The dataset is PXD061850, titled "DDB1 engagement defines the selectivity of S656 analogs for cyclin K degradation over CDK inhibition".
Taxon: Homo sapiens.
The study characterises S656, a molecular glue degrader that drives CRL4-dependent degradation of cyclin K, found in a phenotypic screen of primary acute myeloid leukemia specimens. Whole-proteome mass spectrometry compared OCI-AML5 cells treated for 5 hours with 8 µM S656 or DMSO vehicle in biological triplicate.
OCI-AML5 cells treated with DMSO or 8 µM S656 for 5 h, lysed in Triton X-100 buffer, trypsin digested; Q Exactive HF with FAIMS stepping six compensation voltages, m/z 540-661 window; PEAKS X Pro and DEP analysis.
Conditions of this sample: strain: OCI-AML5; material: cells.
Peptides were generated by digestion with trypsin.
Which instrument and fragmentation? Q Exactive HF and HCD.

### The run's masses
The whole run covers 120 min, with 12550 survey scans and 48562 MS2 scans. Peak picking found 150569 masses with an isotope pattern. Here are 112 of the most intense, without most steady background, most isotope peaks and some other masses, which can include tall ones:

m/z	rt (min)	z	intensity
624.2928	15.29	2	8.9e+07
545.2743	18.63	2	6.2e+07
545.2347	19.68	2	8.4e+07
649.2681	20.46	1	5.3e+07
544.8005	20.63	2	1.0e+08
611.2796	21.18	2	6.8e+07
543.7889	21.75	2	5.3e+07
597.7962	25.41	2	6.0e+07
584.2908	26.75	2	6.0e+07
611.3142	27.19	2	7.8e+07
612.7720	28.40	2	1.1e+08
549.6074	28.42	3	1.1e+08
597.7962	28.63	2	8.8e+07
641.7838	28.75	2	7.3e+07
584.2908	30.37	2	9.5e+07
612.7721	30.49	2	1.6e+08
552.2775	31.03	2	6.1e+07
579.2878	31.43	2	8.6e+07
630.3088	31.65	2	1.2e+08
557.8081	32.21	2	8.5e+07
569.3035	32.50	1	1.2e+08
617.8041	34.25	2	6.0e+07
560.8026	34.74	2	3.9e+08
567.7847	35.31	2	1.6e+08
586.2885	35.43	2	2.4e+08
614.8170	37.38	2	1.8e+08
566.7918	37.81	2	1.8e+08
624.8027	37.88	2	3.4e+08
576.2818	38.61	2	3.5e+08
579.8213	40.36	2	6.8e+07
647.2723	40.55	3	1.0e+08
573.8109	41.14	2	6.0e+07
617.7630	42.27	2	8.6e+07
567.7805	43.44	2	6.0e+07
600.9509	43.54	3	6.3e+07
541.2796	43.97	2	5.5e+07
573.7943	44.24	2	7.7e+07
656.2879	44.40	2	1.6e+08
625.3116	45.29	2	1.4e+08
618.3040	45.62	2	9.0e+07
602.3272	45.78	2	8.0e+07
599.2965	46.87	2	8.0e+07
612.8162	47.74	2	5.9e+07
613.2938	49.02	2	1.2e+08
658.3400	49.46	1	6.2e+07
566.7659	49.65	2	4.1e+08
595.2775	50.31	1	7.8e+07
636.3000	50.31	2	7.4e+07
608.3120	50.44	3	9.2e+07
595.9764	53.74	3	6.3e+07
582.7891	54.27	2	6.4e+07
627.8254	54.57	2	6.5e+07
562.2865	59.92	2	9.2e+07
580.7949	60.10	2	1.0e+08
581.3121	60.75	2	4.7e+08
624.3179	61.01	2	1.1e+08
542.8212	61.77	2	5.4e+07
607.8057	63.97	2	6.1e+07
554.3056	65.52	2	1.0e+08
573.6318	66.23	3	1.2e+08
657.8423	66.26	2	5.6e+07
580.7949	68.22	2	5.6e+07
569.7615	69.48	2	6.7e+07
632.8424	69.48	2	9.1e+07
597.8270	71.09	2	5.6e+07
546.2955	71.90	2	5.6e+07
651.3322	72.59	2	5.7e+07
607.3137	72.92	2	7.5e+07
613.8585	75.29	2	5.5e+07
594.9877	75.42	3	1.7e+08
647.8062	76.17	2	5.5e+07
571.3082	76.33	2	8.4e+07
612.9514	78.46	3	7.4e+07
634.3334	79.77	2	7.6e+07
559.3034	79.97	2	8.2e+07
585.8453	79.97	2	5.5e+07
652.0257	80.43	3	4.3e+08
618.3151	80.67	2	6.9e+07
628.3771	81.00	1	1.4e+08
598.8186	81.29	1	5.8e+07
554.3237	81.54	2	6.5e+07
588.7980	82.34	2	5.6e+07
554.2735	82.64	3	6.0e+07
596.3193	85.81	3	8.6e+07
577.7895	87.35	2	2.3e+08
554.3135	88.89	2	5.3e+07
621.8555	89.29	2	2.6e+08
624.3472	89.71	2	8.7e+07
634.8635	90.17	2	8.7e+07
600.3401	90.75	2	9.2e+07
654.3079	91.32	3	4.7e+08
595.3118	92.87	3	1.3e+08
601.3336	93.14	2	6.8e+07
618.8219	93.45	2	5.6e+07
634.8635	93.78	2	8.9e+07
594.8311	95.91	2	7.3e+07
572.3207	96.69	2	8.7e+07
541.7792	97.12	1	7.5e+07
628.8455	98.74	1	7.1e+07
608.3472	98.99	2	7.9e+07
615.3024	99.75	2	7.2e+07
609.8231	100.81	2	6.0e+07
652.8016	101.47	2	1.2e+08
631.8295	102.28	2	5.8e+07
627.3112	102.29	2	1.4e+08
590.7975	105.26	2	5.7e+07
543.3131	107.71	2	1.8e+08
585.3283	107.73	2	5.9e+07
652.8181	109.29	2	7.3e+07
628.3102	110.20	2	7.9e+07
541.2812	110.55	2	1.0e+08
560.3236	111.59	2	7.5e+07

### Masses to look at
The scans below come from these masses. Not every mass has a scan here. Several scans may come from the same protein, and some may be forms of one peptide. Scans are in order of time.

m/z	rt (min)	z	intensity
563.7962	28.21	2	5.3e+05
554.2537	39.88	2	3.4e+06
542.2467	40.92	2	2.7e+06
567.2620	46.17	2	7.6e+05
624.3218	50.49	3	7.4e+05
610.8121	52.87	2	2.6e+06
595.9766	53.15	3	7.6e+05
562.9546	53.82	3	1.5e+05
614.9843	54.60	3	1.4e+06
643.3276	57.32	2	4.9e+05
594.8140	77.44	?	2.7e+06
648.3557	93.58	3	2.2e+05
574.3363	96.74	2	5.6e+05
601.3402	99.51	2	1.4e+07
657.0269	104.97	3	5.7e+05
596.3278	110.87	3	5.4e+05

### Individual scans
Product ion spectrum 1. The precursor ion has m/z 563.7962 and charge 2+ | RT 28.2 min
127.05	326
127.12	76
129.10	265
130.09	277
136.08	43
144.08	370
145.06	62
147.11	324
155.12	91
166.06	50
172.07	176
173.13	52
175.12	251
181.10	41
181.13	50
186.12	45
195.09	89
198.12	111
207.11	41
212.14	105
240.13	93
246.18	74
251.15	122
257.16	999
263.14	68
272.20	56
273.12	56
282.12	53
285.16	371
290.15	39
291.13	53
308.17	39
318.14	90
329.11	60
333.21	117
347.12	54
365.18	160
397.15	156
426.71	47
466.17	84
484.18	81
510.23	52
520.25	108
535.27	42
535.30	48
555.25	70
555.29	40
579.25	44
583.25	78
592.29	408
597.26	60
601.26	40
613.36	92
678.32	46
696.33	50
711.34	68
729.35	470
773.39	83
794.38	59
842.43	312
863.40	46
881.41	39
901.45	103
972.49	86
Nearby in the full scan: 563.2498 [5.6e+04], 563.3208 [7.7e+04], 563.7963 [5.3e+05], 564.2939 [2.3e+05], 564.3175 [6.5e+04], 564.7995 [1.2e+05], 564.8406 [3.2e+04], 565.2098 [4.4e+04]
First choice: [+57.0215]-NIIHGSDSVK
Confidence: highly likely
Alternatives: -
Protein: Putative nucleoside diphosphate kinase (NME2P1, O60361) (or a close relative)
Peak assignments: internal GS-H2O 127.05, y1-H2O+ 129.10, y1-NH3+ 130.09, a1+ 144.08, internal GS 145.06, y1+ 147.11, b1+ 172.07, internal HG 195.09, y2+ 246.18, internal IH 251.15, a2+ 257.16, internal HGS 282.12, b2+ 285.16, internal IHG 308.17, y3+ 333.21, internal GSDS 347.12, y7++ 365.18, internal HGSD 397.15, y5+ 535.27, b4+ 535.30, y6+ 592.29, y7-H2O+ 711.34, y7+ 729.35, b7+ 794.38, y8+ 842.43, b8-H2O+ 863.40, b8+ 881.41

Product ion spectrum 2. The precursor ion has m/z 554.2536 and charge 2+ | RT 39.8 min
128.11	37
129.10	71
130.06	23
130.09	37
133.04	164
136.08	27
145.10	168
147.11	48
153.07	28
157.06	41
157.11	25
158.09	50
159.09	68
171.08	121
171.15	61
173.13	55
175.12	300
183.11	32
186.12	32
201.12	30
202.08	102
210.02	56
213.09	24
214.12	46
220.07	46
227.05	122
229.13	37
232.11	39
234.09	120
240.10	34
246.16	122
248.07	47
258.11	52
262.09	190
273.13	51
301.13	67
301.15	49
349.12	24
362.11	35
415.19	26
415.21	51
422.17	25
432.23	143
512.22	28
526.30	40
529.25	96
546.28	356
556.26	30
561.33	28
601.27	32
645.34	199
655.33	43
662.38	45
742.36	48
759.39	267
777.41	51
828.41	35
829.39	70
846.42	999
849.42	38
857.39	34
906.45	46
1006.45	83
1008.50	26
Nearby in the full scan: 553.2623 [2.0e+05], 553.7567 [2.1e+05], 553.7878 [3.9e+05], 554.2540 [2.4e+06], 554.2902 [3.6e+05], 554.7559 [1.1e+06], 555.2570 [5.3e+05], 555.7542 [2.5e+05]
First choice: TC[+57.0215]SNVNWAR
Confidence: almost certain
Alternatives: -
Protein: Zinc finger Ran-binding domain-containing protein 2 (ZRANB2, O95218)
Peak assignments: C(cam) immonium 133.04, y1-H2O+ 157.11, y1-NH3+ 158.09, W immonium 159.09, y1+ 175.12, internal NV-CO 186.12, internal SN 202.08, internal NV 214.12, internal C[+57.0215]S-CO 220.07, y2-NH3+ 229.13, a2+ 234.09, y2+ 246.16, internal C[+57.0215]S 248.07, b2+ 262.09, internal NW-CO 273.13, internal NW 301.13, internal SNV 301.15, b3+ 349.12, internal C[+57.0215]SN 362.11, internal SNVN 415.19, y3-NH3+ 415.21, y3+ 432.23, y4-NH3+ 529.25, y4+ 546.28, y5+ 645.34, y6-NH3+ 742.36, y6+ 759.39, y7-H2O+ 828.41, y7-NH3+ 829.39, y7+ 846.42, y8+ 1006.45

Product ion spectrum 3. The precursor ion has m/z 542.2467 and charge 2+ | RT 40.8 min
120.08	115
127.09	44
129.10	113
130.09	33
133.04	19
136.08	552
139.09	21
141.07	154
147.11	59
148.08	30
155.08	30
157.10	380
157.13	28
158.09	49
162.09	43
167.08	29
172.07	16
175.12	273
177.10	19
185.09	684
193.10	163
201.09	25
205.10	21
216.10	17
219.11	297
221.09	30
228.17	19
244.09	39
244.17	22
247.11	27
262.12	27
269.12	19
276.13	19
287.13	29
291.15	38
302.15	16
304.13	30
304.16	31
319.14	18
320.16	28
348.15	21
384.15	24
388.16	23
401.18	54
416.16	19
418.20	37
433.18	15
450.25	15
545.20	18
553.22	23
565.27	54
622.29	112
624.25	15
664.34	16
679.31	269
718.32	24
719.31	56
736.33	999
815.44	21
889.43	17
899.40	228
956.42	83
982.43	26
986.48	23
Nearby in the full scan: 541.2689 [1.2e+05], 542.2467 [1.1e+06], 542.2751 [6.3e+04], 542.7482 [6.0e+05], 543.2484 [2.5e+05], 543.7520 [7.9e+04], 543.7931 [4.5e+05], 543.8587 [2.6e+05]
First choice: [+26.0157]-TGYGGGFNER
Confidence: highly likely
Alternatives: -
Protein: Zinc finger Ran-binding domain-containing protein 2 (ZRANB2, O95218)
Peak assignments: F immonium 120.08, Y immonium 136.08, a2+ 157.10, y1-NH3+ 158.09, b2-H2O+ 167.08, internal GGG 172.07, y1+ 175.12, internal GF-CO 177.10, b2+ 185.09, internal GY-CO 193.10, internal GF 205.10, internal NE-CO 216.10, internal GY 221.09, internal NE 244.09, internal FN 262.12, y2-NH3+ 287.13, y2+ 304.16, internal GFN 319.14, a3+ 320.16, b3+ 348.15, y3-NH3+ 401.18, y3+ 418.20, y4+ 565.27, y5+ 622.29, y6+ 679.31, y7-H2O+ 718.32, y7-NH3+ 719.31, y7+ 736.33, y8+ 899.40, y9+ 956.42

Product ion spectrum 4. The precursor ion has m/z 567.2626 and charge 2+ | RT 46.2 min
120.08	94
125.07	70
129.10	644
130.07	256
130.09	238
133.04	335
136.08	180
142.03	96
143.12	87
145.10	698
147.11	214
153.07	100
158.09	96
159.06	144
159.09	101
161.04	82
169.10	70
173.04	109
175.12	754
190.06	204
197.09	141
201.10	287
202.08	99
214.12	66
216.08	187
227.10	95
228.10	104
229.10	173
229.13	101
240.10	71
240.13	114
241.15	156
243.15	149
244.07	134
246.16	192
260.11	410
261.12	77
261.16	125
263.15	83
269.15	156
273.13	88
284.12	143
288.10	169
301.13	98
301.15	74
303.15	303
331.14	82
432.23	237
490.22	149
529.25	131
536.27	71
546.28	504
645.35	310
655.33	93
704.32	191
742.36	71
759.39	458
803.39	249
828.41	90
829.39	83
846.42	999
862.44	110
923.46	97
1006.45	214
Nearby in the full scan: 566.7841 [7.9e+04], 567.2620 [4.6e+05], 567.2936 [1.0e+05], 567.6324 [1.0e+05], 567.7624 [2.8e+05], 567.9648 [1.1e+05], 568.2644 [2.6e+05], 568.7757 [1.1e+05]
Compared with scan 2, this peptide measures about 26.02 Da heavier. Recurring here: that scan's y1+, y2+, y3+, y4+, y5+, y6+, y7+ and y8+. Shifted by that mass: that scan's b2+ to 288.10.
First choice: [+26.0157]-TC[+57.0215]SNVNWAR
Confidence: highly likely
Alternatives: -
Protein: Zinc finger Ran-binding domain-containing protein 2 (ZRANB2, O95218)
Peak assignments: C(cam) immonium 133.04, y1-NH3+ 158.09, W immonium 159.09, y1+ 175.12, y2-NH3+ 229.13, y2+ 246.16, a2+ 260.11, b2+ 288.10, internal SNV 301.15, y3+ 432.23, y4-NH3+ 529.25, y4+ 546.28, y5+ 645.35, y6-NH3+ 742.36, y6+ 759.39, y7-H2O+ 828.41, y7-NH3+ 829.39, y7+ 846.42, y8+ 1006.45

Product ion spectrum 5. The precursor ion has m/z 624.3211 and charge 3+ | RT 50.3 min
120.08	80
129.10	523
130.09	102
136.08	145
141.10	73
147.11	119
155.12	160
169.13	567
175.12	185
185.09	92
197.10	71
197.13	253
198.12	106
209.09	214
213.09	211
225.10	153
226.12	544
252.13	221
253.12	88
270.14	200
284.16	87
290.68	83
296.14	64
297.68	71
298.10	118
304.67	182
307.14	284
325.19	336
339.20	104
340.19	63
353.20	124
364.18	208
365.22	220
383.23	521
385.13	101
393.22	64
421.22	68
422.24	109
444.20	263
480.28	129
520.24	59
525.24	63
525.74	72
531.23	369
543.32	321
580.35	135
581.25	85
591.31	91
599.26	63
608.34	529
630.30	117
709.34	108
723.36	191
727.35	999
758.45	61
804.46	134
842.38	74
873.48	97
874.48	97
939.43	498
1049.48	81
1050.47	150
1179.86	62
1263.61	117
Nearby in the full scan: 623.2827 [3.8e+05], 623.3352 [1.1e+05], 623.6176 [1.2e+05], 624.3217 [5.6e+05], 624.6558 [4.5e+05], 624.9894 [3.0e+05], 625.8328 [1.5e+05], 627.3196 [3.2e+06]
First choice: [+26.0157]-DKLPQPVQPDPVSHC[+57.0215]K
Confidence: highly likely
Alternatives: -
Protein: Integrin beta-1 (ITGB1, P05556)
Peak assignments: y1-H2O+ 129.10, y1-NH3+ 130.09, y1+ 147.11, internal PV-CO 169.13, internal PD-CO 185.09, internal SH-CO 197.10, internal PV 197.13, internal PQ-CO 198.12, internal PD 213.09, internal SH 225.10, internal PQ 226.12, b2-H2O+ 252.13, b2-NH3+ 253.12, b2+ 270.14, internal PVS 284.16, internal HC[+57.0215] 298.10, b5++ 304.67, y2+ 307.14, internal QPV 325.19, internal LPQ 339.20, b6++ 353.20, y6++ 364.18, b3-H2O+ 365.22, b3+ 383.23, internal SHC[+57.0215] 385.13, internal PVSH 421.22, internal PQPV 422.24, y3+ 444.20, b4+ 480.28, y9-H2O++ 525.24, y9-NH3++ 525.74, y4+ 531.23, a5+ 580.35, internal PVSHC[+57.0215] 581.25, b5-NH3+ 591.31, b5+ 608.34, y5+ 630.30, y6-H2O+ 709.34, y6+ 727.35, b7+ 804.46, y7+ 842.38, y8+ 939.43, y9-H2O+ 1049.48, y9-NH3+ 1050.47, y11+ 1263.61

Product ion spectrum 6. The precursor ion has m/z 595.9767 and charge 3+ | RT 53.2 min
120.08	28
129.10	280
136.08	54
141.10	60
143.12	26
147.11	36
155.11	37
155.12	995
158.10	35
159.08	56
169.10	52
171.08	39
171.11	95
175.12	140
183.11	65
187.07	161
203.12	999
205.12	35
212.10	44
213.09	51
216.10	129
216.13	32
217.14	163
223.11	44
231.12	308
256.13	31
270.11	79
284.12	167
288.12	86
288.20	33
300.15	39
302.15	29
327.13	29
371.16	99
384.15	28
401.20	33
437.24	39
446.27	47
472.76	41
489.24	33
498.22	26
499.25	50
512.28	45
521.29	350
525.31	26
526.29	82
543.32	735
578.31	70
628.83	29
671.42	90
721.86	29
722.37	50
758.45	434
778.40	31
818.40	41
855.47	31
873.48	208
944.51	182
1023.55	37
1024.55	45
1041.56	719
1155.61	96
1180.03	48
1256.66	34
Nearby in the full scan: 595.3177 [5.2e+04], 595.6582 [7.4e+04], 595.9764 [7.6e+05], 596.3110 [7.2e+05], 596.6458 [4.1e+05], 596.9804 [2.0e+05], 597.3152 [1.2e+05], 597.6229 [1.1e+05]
First choice: VMLGETNPADSKPGTIR
Confidence: almost certain
Alternatives: -
Protein: Putative nucleoside diphosphate kinase (NME2P1, O60361) (or a close relative)
Peak assignments: internal PA-CO 141.10, internal LG-CO 143.12, internal GT 159.08, internal PA 169.10, internal LG 171.11, y1+ 175.12, internal GE 187.07, a2+ 203.12, internal NP 212.10, internal TN 216.10, internal SK 216.13, b2+ 231.12, internal PGT 256.13, internal GET-H2O 270.11, internal PAD 284.12, internal GET 288.12, y2+ 288.20, internal LGE 300.15, internal MLG 302.15, internal PADS 371.16, internal LGET 401.20, y8++ 437.24, y4+ 446.27, y9++ 472.76, internal PADSK 499.25, y10-H2O++ 512.28, y10++ 521.29, y5-H2O+ 525.31, y5-NH3+ 526.29, y5+ 543.32, y11++ 578.31, y12++ 628.83, y6+ 671.42, y14++ 721.86, y14++ M+1 722.37, y7+ 758.45, y15++ 778.40, y8-H2O+ 855.47, y8+ 873.48, y9+ 944.51, y10-H2O+ 1023.55, y10-NH3+ 1024.55, y10+ 1041.56, y11+ 1155.61, y12+ 1256.66

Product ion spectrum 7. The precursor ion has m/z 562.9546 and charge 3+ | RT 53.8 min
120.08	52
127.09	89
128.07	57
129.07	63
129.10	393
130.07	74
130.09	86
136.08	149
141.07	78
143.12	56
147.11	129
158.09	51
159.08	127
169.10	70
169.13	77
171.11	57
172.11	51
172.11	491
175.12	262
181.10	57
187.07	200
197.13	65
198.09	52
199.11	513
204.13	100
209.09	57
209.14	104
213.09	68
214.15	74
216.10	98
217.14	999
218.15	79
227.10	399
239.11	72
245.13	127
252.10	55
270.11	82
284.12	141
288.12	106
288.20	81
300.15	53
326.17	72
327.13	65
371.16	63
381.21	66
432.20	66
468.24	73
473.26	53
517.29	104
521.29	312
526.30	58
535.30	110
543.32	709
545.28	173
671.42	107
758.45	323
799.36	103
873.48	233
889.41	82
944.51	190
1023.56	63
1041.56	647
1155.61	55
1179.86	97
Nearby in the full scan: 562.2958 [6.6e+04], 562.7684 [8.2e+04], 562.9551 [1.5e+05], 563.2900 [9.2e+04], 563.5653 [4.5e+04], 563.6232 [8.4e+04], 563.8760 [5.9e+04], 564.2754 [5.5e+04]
Relative to scan 6, this peptide measures about 99.07 Da lighter. Recurring here: scan 6's y5+, y6+, y7+, y8+, y9+, y10+, y10++ and y11+.
First choice: MLGETNPADSKPGTIR
Confidence: almost certain
Alternatives: -
Protein: Putative nucleoside diphosphate kinase (NME2P1, O60361) (or a close relative)
Peak assignments: internal GT-H2O 141.07, internal LG-CO 143.12, y1-NH3+ 158.09, internal GT 159.08, internal PA 169.10, internal LG 171.11, y1+ 175.12, internal GE 187.07, internal TN-H2O 198.09, internal TN 216.10, a2+ 217.14, b2+ 245.13, internal GET-H2O 270.11, internal PAD 284.12, internal GET 288.12, y2+ 288.20, internal LGE 300.15, internal PADS 371.16, y10++ 521.29, y5-NH3+ 526.30, y5+ 543.32, y6+ 671.42, y7+ 758.45, y8+ 873.48, y9+ 944.51, y10-H2O+ 1023.56, y10+ 1041.56, y11+ 1155.61

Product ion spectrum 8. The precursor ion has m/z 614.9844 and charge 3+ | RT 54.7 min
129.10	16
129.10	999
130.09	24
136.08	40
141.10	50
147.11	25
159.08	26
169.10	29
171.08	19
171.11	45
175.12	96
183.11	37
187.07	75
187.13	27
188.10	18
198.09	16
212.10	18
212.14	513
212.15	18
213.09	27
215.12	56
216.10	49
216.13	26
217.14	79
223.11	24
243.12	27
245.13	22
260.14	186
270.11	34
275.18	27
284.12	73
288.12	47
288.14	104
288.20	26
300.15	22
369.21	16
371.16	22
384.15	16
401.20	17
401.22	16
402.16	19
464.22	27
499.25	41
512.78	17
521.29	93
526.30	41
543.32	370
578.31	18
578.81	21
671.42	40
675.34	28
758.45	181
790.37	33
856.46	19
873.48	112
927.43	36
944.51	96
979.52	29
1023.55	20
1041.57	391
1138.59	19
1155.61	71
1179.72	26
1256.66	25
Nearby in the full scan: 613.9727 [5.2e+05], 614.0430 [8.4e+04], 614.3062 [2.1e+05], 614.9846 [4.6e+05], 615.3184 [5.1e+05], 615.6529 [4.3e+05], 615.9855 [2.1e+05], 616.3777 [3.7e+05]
Relative to scan 6, this peptide measures about 57.02 Da heavier. The peaks in common include scan 6's y7+, y8+, y9+, y10+, y10++, y11+, y11++ and y12+. Shifted by that mass: scan 6's b2+ to 288.14.
First choice: [+57.0215]-VMLGETNPADSKPGTIR
Confidence: more likely than not
Alternatives: -
Protein: Putative nucleoside diphosphate kinase (NME2P1, O60361) (or a close relative), if the peptide is right
Peak assignments: a1+ 129.10, internal PA-CO 141.10, internal GT 159.08, internal PA 169.10, internal LG 171.11, y1+ 175.12, internal GE 187.07, internal TN-CO 188.10, internal TN-H2O 198.09, internal NP 212.10, internal TN 216.10, internal SK 216.13, internal ML-CO 217.14, internal ML 245.13, a2+ 260.14, internal GET-H2O 270.11, internal PAD 284.12, internal GET 288.12, b2+ 288.14, y2+ 288.20, internal LGE 300.15, internal PGTI 369.21, internal PADS 371.16, internal LGET 401.20, b3+ 401.22, internal GETN 402.16, internal PADSK 499.25, y10++ 521.29, y5-NH3+ 526.30, y5+ 543.32, y11++ 578.31, y11++ M+1 578.81, y6+ 671.42, y7+ 758.45, y8-NH3+ 856.46, y8+ 873.48, y9+ 944.51, y10-H2O+ 1023.55, y10+ 1041.57, y11-NH3+ 1138.59, y11+ 1155.61, y12+ 1256.66

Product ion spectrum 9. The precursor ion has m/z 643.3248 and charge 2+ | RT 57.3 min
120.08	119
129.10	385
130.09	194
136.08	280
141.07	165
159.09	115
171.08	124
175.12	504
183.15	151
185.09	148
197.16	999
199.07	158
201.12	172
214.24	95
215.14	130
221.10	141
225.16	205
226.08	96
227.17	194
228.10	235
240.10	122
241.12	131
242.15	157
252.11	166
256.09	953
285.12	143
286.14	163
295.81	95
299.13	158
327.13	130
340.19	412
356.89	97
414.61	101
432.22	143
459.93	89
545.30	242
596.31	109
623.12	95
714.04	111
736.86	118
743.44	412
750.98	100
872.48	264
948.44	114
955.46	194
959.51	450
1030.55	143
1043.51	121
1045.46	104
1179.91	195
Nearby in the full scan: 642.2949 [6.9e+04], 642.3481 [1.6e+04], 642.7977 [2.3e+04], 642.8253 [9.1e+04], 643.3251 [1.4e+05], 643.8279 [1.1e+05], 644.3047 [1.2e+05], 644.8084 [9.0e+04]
First choice: [+26.0157]-NDASEVVLAGER
Confidence: highly likely
Alternatives: -
Protein: E3 ubiquitin-protein ligase UHRF1 (UHRF1, Q96T88)
Peak assignments: b1+ 141.07, y1+ 175.12, a2+ 228.10, internal LAG 242.15, b2+ 256.09, a3+ 299.13, b3+ 327.13, y4+ 432.22, y5+ 545.30, y7+ 743.44, y8+ 872.48, y9+ 959.51, y10+ 1030.55

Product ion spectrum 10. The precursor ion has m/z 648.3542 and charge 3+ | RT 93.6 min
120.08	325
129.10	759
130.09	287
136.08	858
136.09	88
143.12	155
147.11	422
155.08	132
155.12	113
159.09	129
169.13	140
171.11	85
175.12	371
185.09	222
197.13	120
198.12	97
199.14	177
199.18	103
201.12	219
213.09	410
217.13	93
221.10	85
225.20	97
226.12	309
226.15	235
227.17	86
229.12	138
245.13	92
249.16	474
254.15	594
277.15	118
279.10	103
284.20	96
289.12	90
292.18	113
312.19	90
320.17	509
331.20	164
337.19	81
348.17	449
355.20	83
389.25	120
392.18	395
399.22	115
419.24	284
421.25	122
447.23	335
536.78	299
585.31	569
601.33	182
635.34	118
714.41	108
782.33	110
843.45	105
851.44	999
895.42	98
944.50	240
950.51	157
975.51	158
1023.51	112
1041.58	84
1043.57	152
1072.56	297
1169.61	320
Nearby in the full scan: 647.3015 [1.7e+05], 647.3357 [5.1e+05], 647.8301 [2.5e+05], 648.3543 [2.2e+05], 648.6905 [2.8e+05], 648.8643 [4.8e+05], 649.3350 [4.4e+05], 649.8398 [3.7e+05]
First choice: LYDILGVPPGASENELKK
Confidence: highly likely
Alternatives: -
Protein: DnaJ homolog subfamily A member 2 (DNAJA2, O60884)
Peak assignments: y1-H2O+ 129.10, y1-NH3+ 130.09, Y immonium 136.08, y1+ 147.11, internal PGA 226.12, a2+ 249.16, internal GVP 254.15, b2+ 277.15, internal ILG 284.20, b3+ 392.18, internal DILG 399.22, y10++ 536.78, y11++ 585.31, y9+ 975.51, y10+ 1072.56, y11+ 1169.61

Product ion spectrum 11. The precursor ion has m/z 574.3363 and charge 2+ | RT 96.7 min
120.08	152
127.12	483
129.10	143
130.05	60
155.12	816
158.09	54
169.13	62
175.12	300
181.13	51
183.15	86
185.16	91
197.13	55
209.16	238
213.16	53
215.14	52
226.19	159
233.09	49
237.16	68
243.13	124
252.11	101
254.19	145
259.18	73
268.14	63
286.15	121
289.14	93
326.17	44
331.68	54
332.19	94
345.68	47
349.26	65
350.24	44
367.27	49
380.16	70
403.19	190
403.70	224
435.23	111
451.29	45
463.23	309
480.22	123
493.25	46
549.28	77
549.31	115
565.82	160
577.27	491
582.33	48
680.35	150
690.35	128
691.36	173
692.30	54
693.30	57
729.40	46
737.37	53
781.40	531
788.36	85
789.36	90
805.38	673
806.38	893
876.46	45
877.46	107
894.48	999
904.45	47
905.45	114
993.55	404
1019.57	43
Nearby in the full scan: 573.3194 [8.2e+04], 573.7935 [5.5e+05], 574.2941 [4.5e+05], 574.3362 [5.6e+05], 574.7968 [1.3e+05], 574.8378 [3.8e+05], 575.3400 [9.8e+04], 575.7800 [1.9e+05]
First choice: [+26.0157]-KVITMFVQR
Confidence: highly likely
Alternatives: -
Protein: X-ray repair cross-complementing protein 5 (XRCC5, P13010)
Peak assignments: F immonium 120.08, a1+ 127.12, b1+ 155.12, y1-NH3+ 158.09, y1+ 175.12, internal VI-CO 185.16, internal IT-H2O 197.13, internal VI 213.16, internal IT 215.14, a2+ 226.19, internal TM 233.09, b2-NH3+ 237.16, b2+ 254.19, y2-NH3+ 286.15, b3-H2O+ 349.26, b3-NH3+ 350.24, b3+ 367.27, internal TMF 380.16, b4-NH3+ 451.29, internal ITMF 493.25, y4+ 549.31, precursor-NH3++ 565.82, b5-NH3+ 582.33, y5+ 680.35, b6-NH3+ 729.40, y6+ 781.40, y7-NH3+ 877.46, y7+ 894.48, y8+ 993.55

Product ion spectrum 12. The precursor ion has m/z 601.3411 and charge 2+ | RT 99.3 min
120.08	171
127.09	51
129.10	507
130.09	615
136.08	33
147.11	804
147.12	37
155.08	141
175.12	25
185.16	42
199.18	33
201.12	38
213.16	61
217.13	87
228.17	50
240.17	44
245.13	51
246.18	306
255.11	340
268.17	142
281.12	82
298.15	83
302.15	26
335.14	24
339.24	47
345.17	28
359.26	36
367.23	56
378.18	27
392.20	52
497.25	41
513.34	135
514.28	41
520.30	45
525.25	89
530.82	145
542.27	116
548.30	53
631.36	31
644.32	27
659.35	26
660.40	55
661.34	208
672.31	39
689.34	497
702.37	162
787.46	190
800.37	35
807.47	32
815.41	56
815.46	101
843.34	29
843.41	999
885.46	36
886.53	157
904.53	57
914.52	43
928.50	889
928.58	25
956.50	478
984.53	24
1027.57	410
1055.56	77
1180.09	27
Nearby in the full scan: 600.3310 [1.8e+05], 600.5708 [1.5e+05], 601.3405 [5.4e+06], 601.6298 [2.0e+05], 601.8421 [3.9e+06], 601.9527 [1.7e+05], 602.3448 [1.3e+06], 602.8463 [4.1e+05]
First choice: [+26.0157]-DRPFFPGLVK
Confidence: highly likely
Alternatives: -
Protein: Putative nucleoside diphosphate kinase (NME2P1, O60361) (or a close relative)
Peak assignments: F immonium 120.08, internal PG-CO 127.09, y1-H2O+ 129.10, y1-NH3+ 130.09, y1+ 147.11, internal PG 155.08, internal LV-CO 185.16, internal LV 213.16, internal PF-CO 217.13, y2-H2O+ 228.17, internal PF 245.13, y2+ 246.18, internal PGL 268.17, b2-NH3+ 281.12, b2+ 298.15, internal FPG 302.15, b5++ 345.17, y3+ 359.26, internal PGLV 367.23, b3-NH3+ 378.18, internal PFF 392.20, y5+ 513.34, a4+ 514.28, b4-NH3+ 525.25, y9++ 530.82, b4+ 542.27, internal RPFF 548.30, internal PFFPGL 659.35, y6+ 660.40, a5+ 661.34, b5-NH3+ 672.31, b5+ 689.34, y7+ 807.47, b7+ 843.41, y8+ 904.53, a8+ 928.50, b8+ 956.50, a9+ 1027.57, b9+ 1055.56

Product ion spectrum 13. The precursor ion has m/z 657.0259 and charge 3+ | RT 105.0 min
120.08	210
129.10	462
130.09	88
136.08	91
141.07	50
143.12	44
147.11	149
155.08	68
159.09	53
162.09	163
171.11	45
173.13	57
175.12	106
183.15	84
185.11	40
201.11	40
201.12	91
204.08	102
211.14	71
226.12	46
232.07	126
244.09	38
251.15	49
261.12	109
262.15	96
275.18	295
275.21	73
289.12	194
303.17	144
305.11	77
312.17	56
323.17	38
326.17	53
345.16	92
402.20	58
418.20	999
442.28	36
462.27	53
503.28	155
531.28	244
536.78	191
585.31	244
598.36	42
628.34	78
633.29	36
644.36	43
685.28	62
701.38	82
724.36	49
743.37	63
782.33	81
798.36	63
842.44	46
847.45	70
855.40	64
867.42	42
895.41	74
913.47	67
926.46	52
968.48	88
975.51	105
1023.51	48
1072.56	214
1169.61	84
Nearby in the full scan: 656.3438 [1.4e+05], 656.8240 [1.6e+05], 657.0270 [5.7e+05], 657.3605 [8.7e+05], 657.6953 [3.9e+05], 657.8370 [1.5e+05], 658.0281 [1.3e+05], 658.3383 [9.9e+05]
Relative to scan 10, the neutral mass is about 26.02 Da heavier. Recurring here: scan 10's y1+, y9+, y10+, y10++, y11+ and y11++. Shifted by that mass: scan 10's b2+ to 303.17, b3+ to 418.20.
First choice: [+26.0157]-LYDILGVPPGASENELKK
Confidence: highly likely
Alternatives: -
Protein: DnaJ homolog subfamily A member 2 (DNAJA2, O60884)
Peak assignments: y1-H2O+ 129.10, y1-NH3+ 130.09, Y immonium 136.08, internal LG-CO 143.12, y1+ 147.11, internal PG 155.08, internal LG 171.11, internal PGA 226.12, internal EN 244.09, a2+ 275.18, y2+ 275.21, b2+ 303.17, internal PPGA 323.17, b3+ 418.20, a4+ 503.28, b4+ 531.28, y10++ 536.78, y11++ 585.31, b5+ 644.36, b6+ 701.38, y7+ 847.45, y9+ 975.51, y10+ 1072.56, y11+ 1169.61

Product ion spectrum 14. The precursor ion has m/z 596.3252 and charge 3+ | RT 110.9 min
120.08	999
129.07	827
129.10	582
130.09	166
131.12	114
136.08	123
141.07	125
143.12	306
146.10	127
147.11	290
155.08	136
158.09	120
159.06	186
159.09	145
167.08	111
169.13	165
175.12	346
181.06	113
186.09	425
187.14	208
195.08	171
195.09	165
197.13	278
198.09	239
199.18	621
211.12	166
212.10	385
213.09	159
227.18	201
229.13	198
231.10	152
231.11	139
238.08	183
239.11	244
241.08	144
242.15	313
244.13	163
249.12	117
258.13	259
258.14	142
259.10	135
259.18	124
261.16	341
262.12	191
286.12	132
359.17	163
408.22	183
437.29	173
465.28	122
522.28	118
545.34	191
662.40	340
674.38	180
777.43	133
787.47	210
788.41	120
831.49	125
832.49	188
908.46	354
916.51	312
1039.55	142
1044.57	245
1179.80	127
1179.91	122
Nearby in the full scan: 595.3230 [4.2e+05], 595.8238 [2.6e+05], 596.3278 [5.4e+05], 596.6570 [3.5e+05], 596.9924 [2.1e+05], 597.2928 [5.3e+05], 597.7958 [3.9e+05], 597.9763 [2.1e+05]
First choice: GAGALLQHGLVNFTFNK
Confidence: highly likely
Alternatives: -
Protein: Serine--tRNA ligase, mitochondrial (SARS2, Q9NP81)
Peak assignments: F immonium 120.08, b2+ 129.07, y1-H2O+ 129.10, y1-NH3+ 130.09, y1+ 147.11, a3+ 158.09, b3+ 186.09, b4-H2O+ 239.11, internal GAL 242.15, y2-NH3+ 244.13, y2+ 261.16, y3+ 408.22, b6-H2O+ 465.28, y9+ 1039.55

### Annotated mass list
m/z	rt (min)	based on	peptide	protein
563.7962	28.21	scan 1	[+57.0215]-NIIHGSDSVK	NME2P1 (or a close relative)
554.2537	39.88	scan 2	TC[+57.0215]SNVNWAR	ZRANB2
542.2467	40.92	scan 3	[+26.0157]-TGYGGGFNER	ZRANB2
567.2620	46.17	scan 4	[+26.0157]-TC[+57.0215]SNVNWAR	ZRANB2
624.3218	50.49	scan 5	[+26.0157]-DKLPQPVQPDPVSHC[+57.0215]K	ITGB1
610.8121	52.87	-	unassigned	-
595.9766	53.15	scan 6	VMLGETNPADSKPGTIR	NME2P1 (or a close relative)
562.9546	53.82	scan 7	MLGETNPADSKPGTIR	NME2P1 (or a close relative)
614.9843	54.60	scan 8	[+57.0215]-VMLGETNPADSKPGTIR (uncertain)	NME2P1 (or a close relative), if the peptide is right
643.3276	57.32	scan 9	[+26.0157]-NDASEVVLAGER	UHRF1
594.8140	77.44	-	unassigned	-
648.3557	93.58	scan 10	LYDILGVPPGASENELKK	DNAJA2
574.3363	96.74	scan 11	[+26.0157]-KVITMFVQR	XRCC5
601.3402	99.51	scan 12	[+26.0157]-DRPFFPGLVK	NME2P1 (or a close relative)
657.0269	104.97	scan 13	[+26.0157]-LYDILGVPPGASENELKK	DNAJA2
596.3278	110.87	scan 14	GAGALLQHGLVNFTFNK	SARS2

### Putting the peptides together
- Scans 1, 6, 7 and 12: 4 peptides of Putative nucleoside diphosphate kinase (NME2P1, O60361). These scans cover residues 42-51, 74-90 and 100-109 of its 137 residues. Each could also come from a close relative. Scan 8 may belong here too.
- Scans 2, 3 and 4: 2 peptides of Zinc finger Ran-binding domain-containing protein 2 (ZRANB2, O95218). These scans cover residues 73-81 and 100-109 of its 330 residues.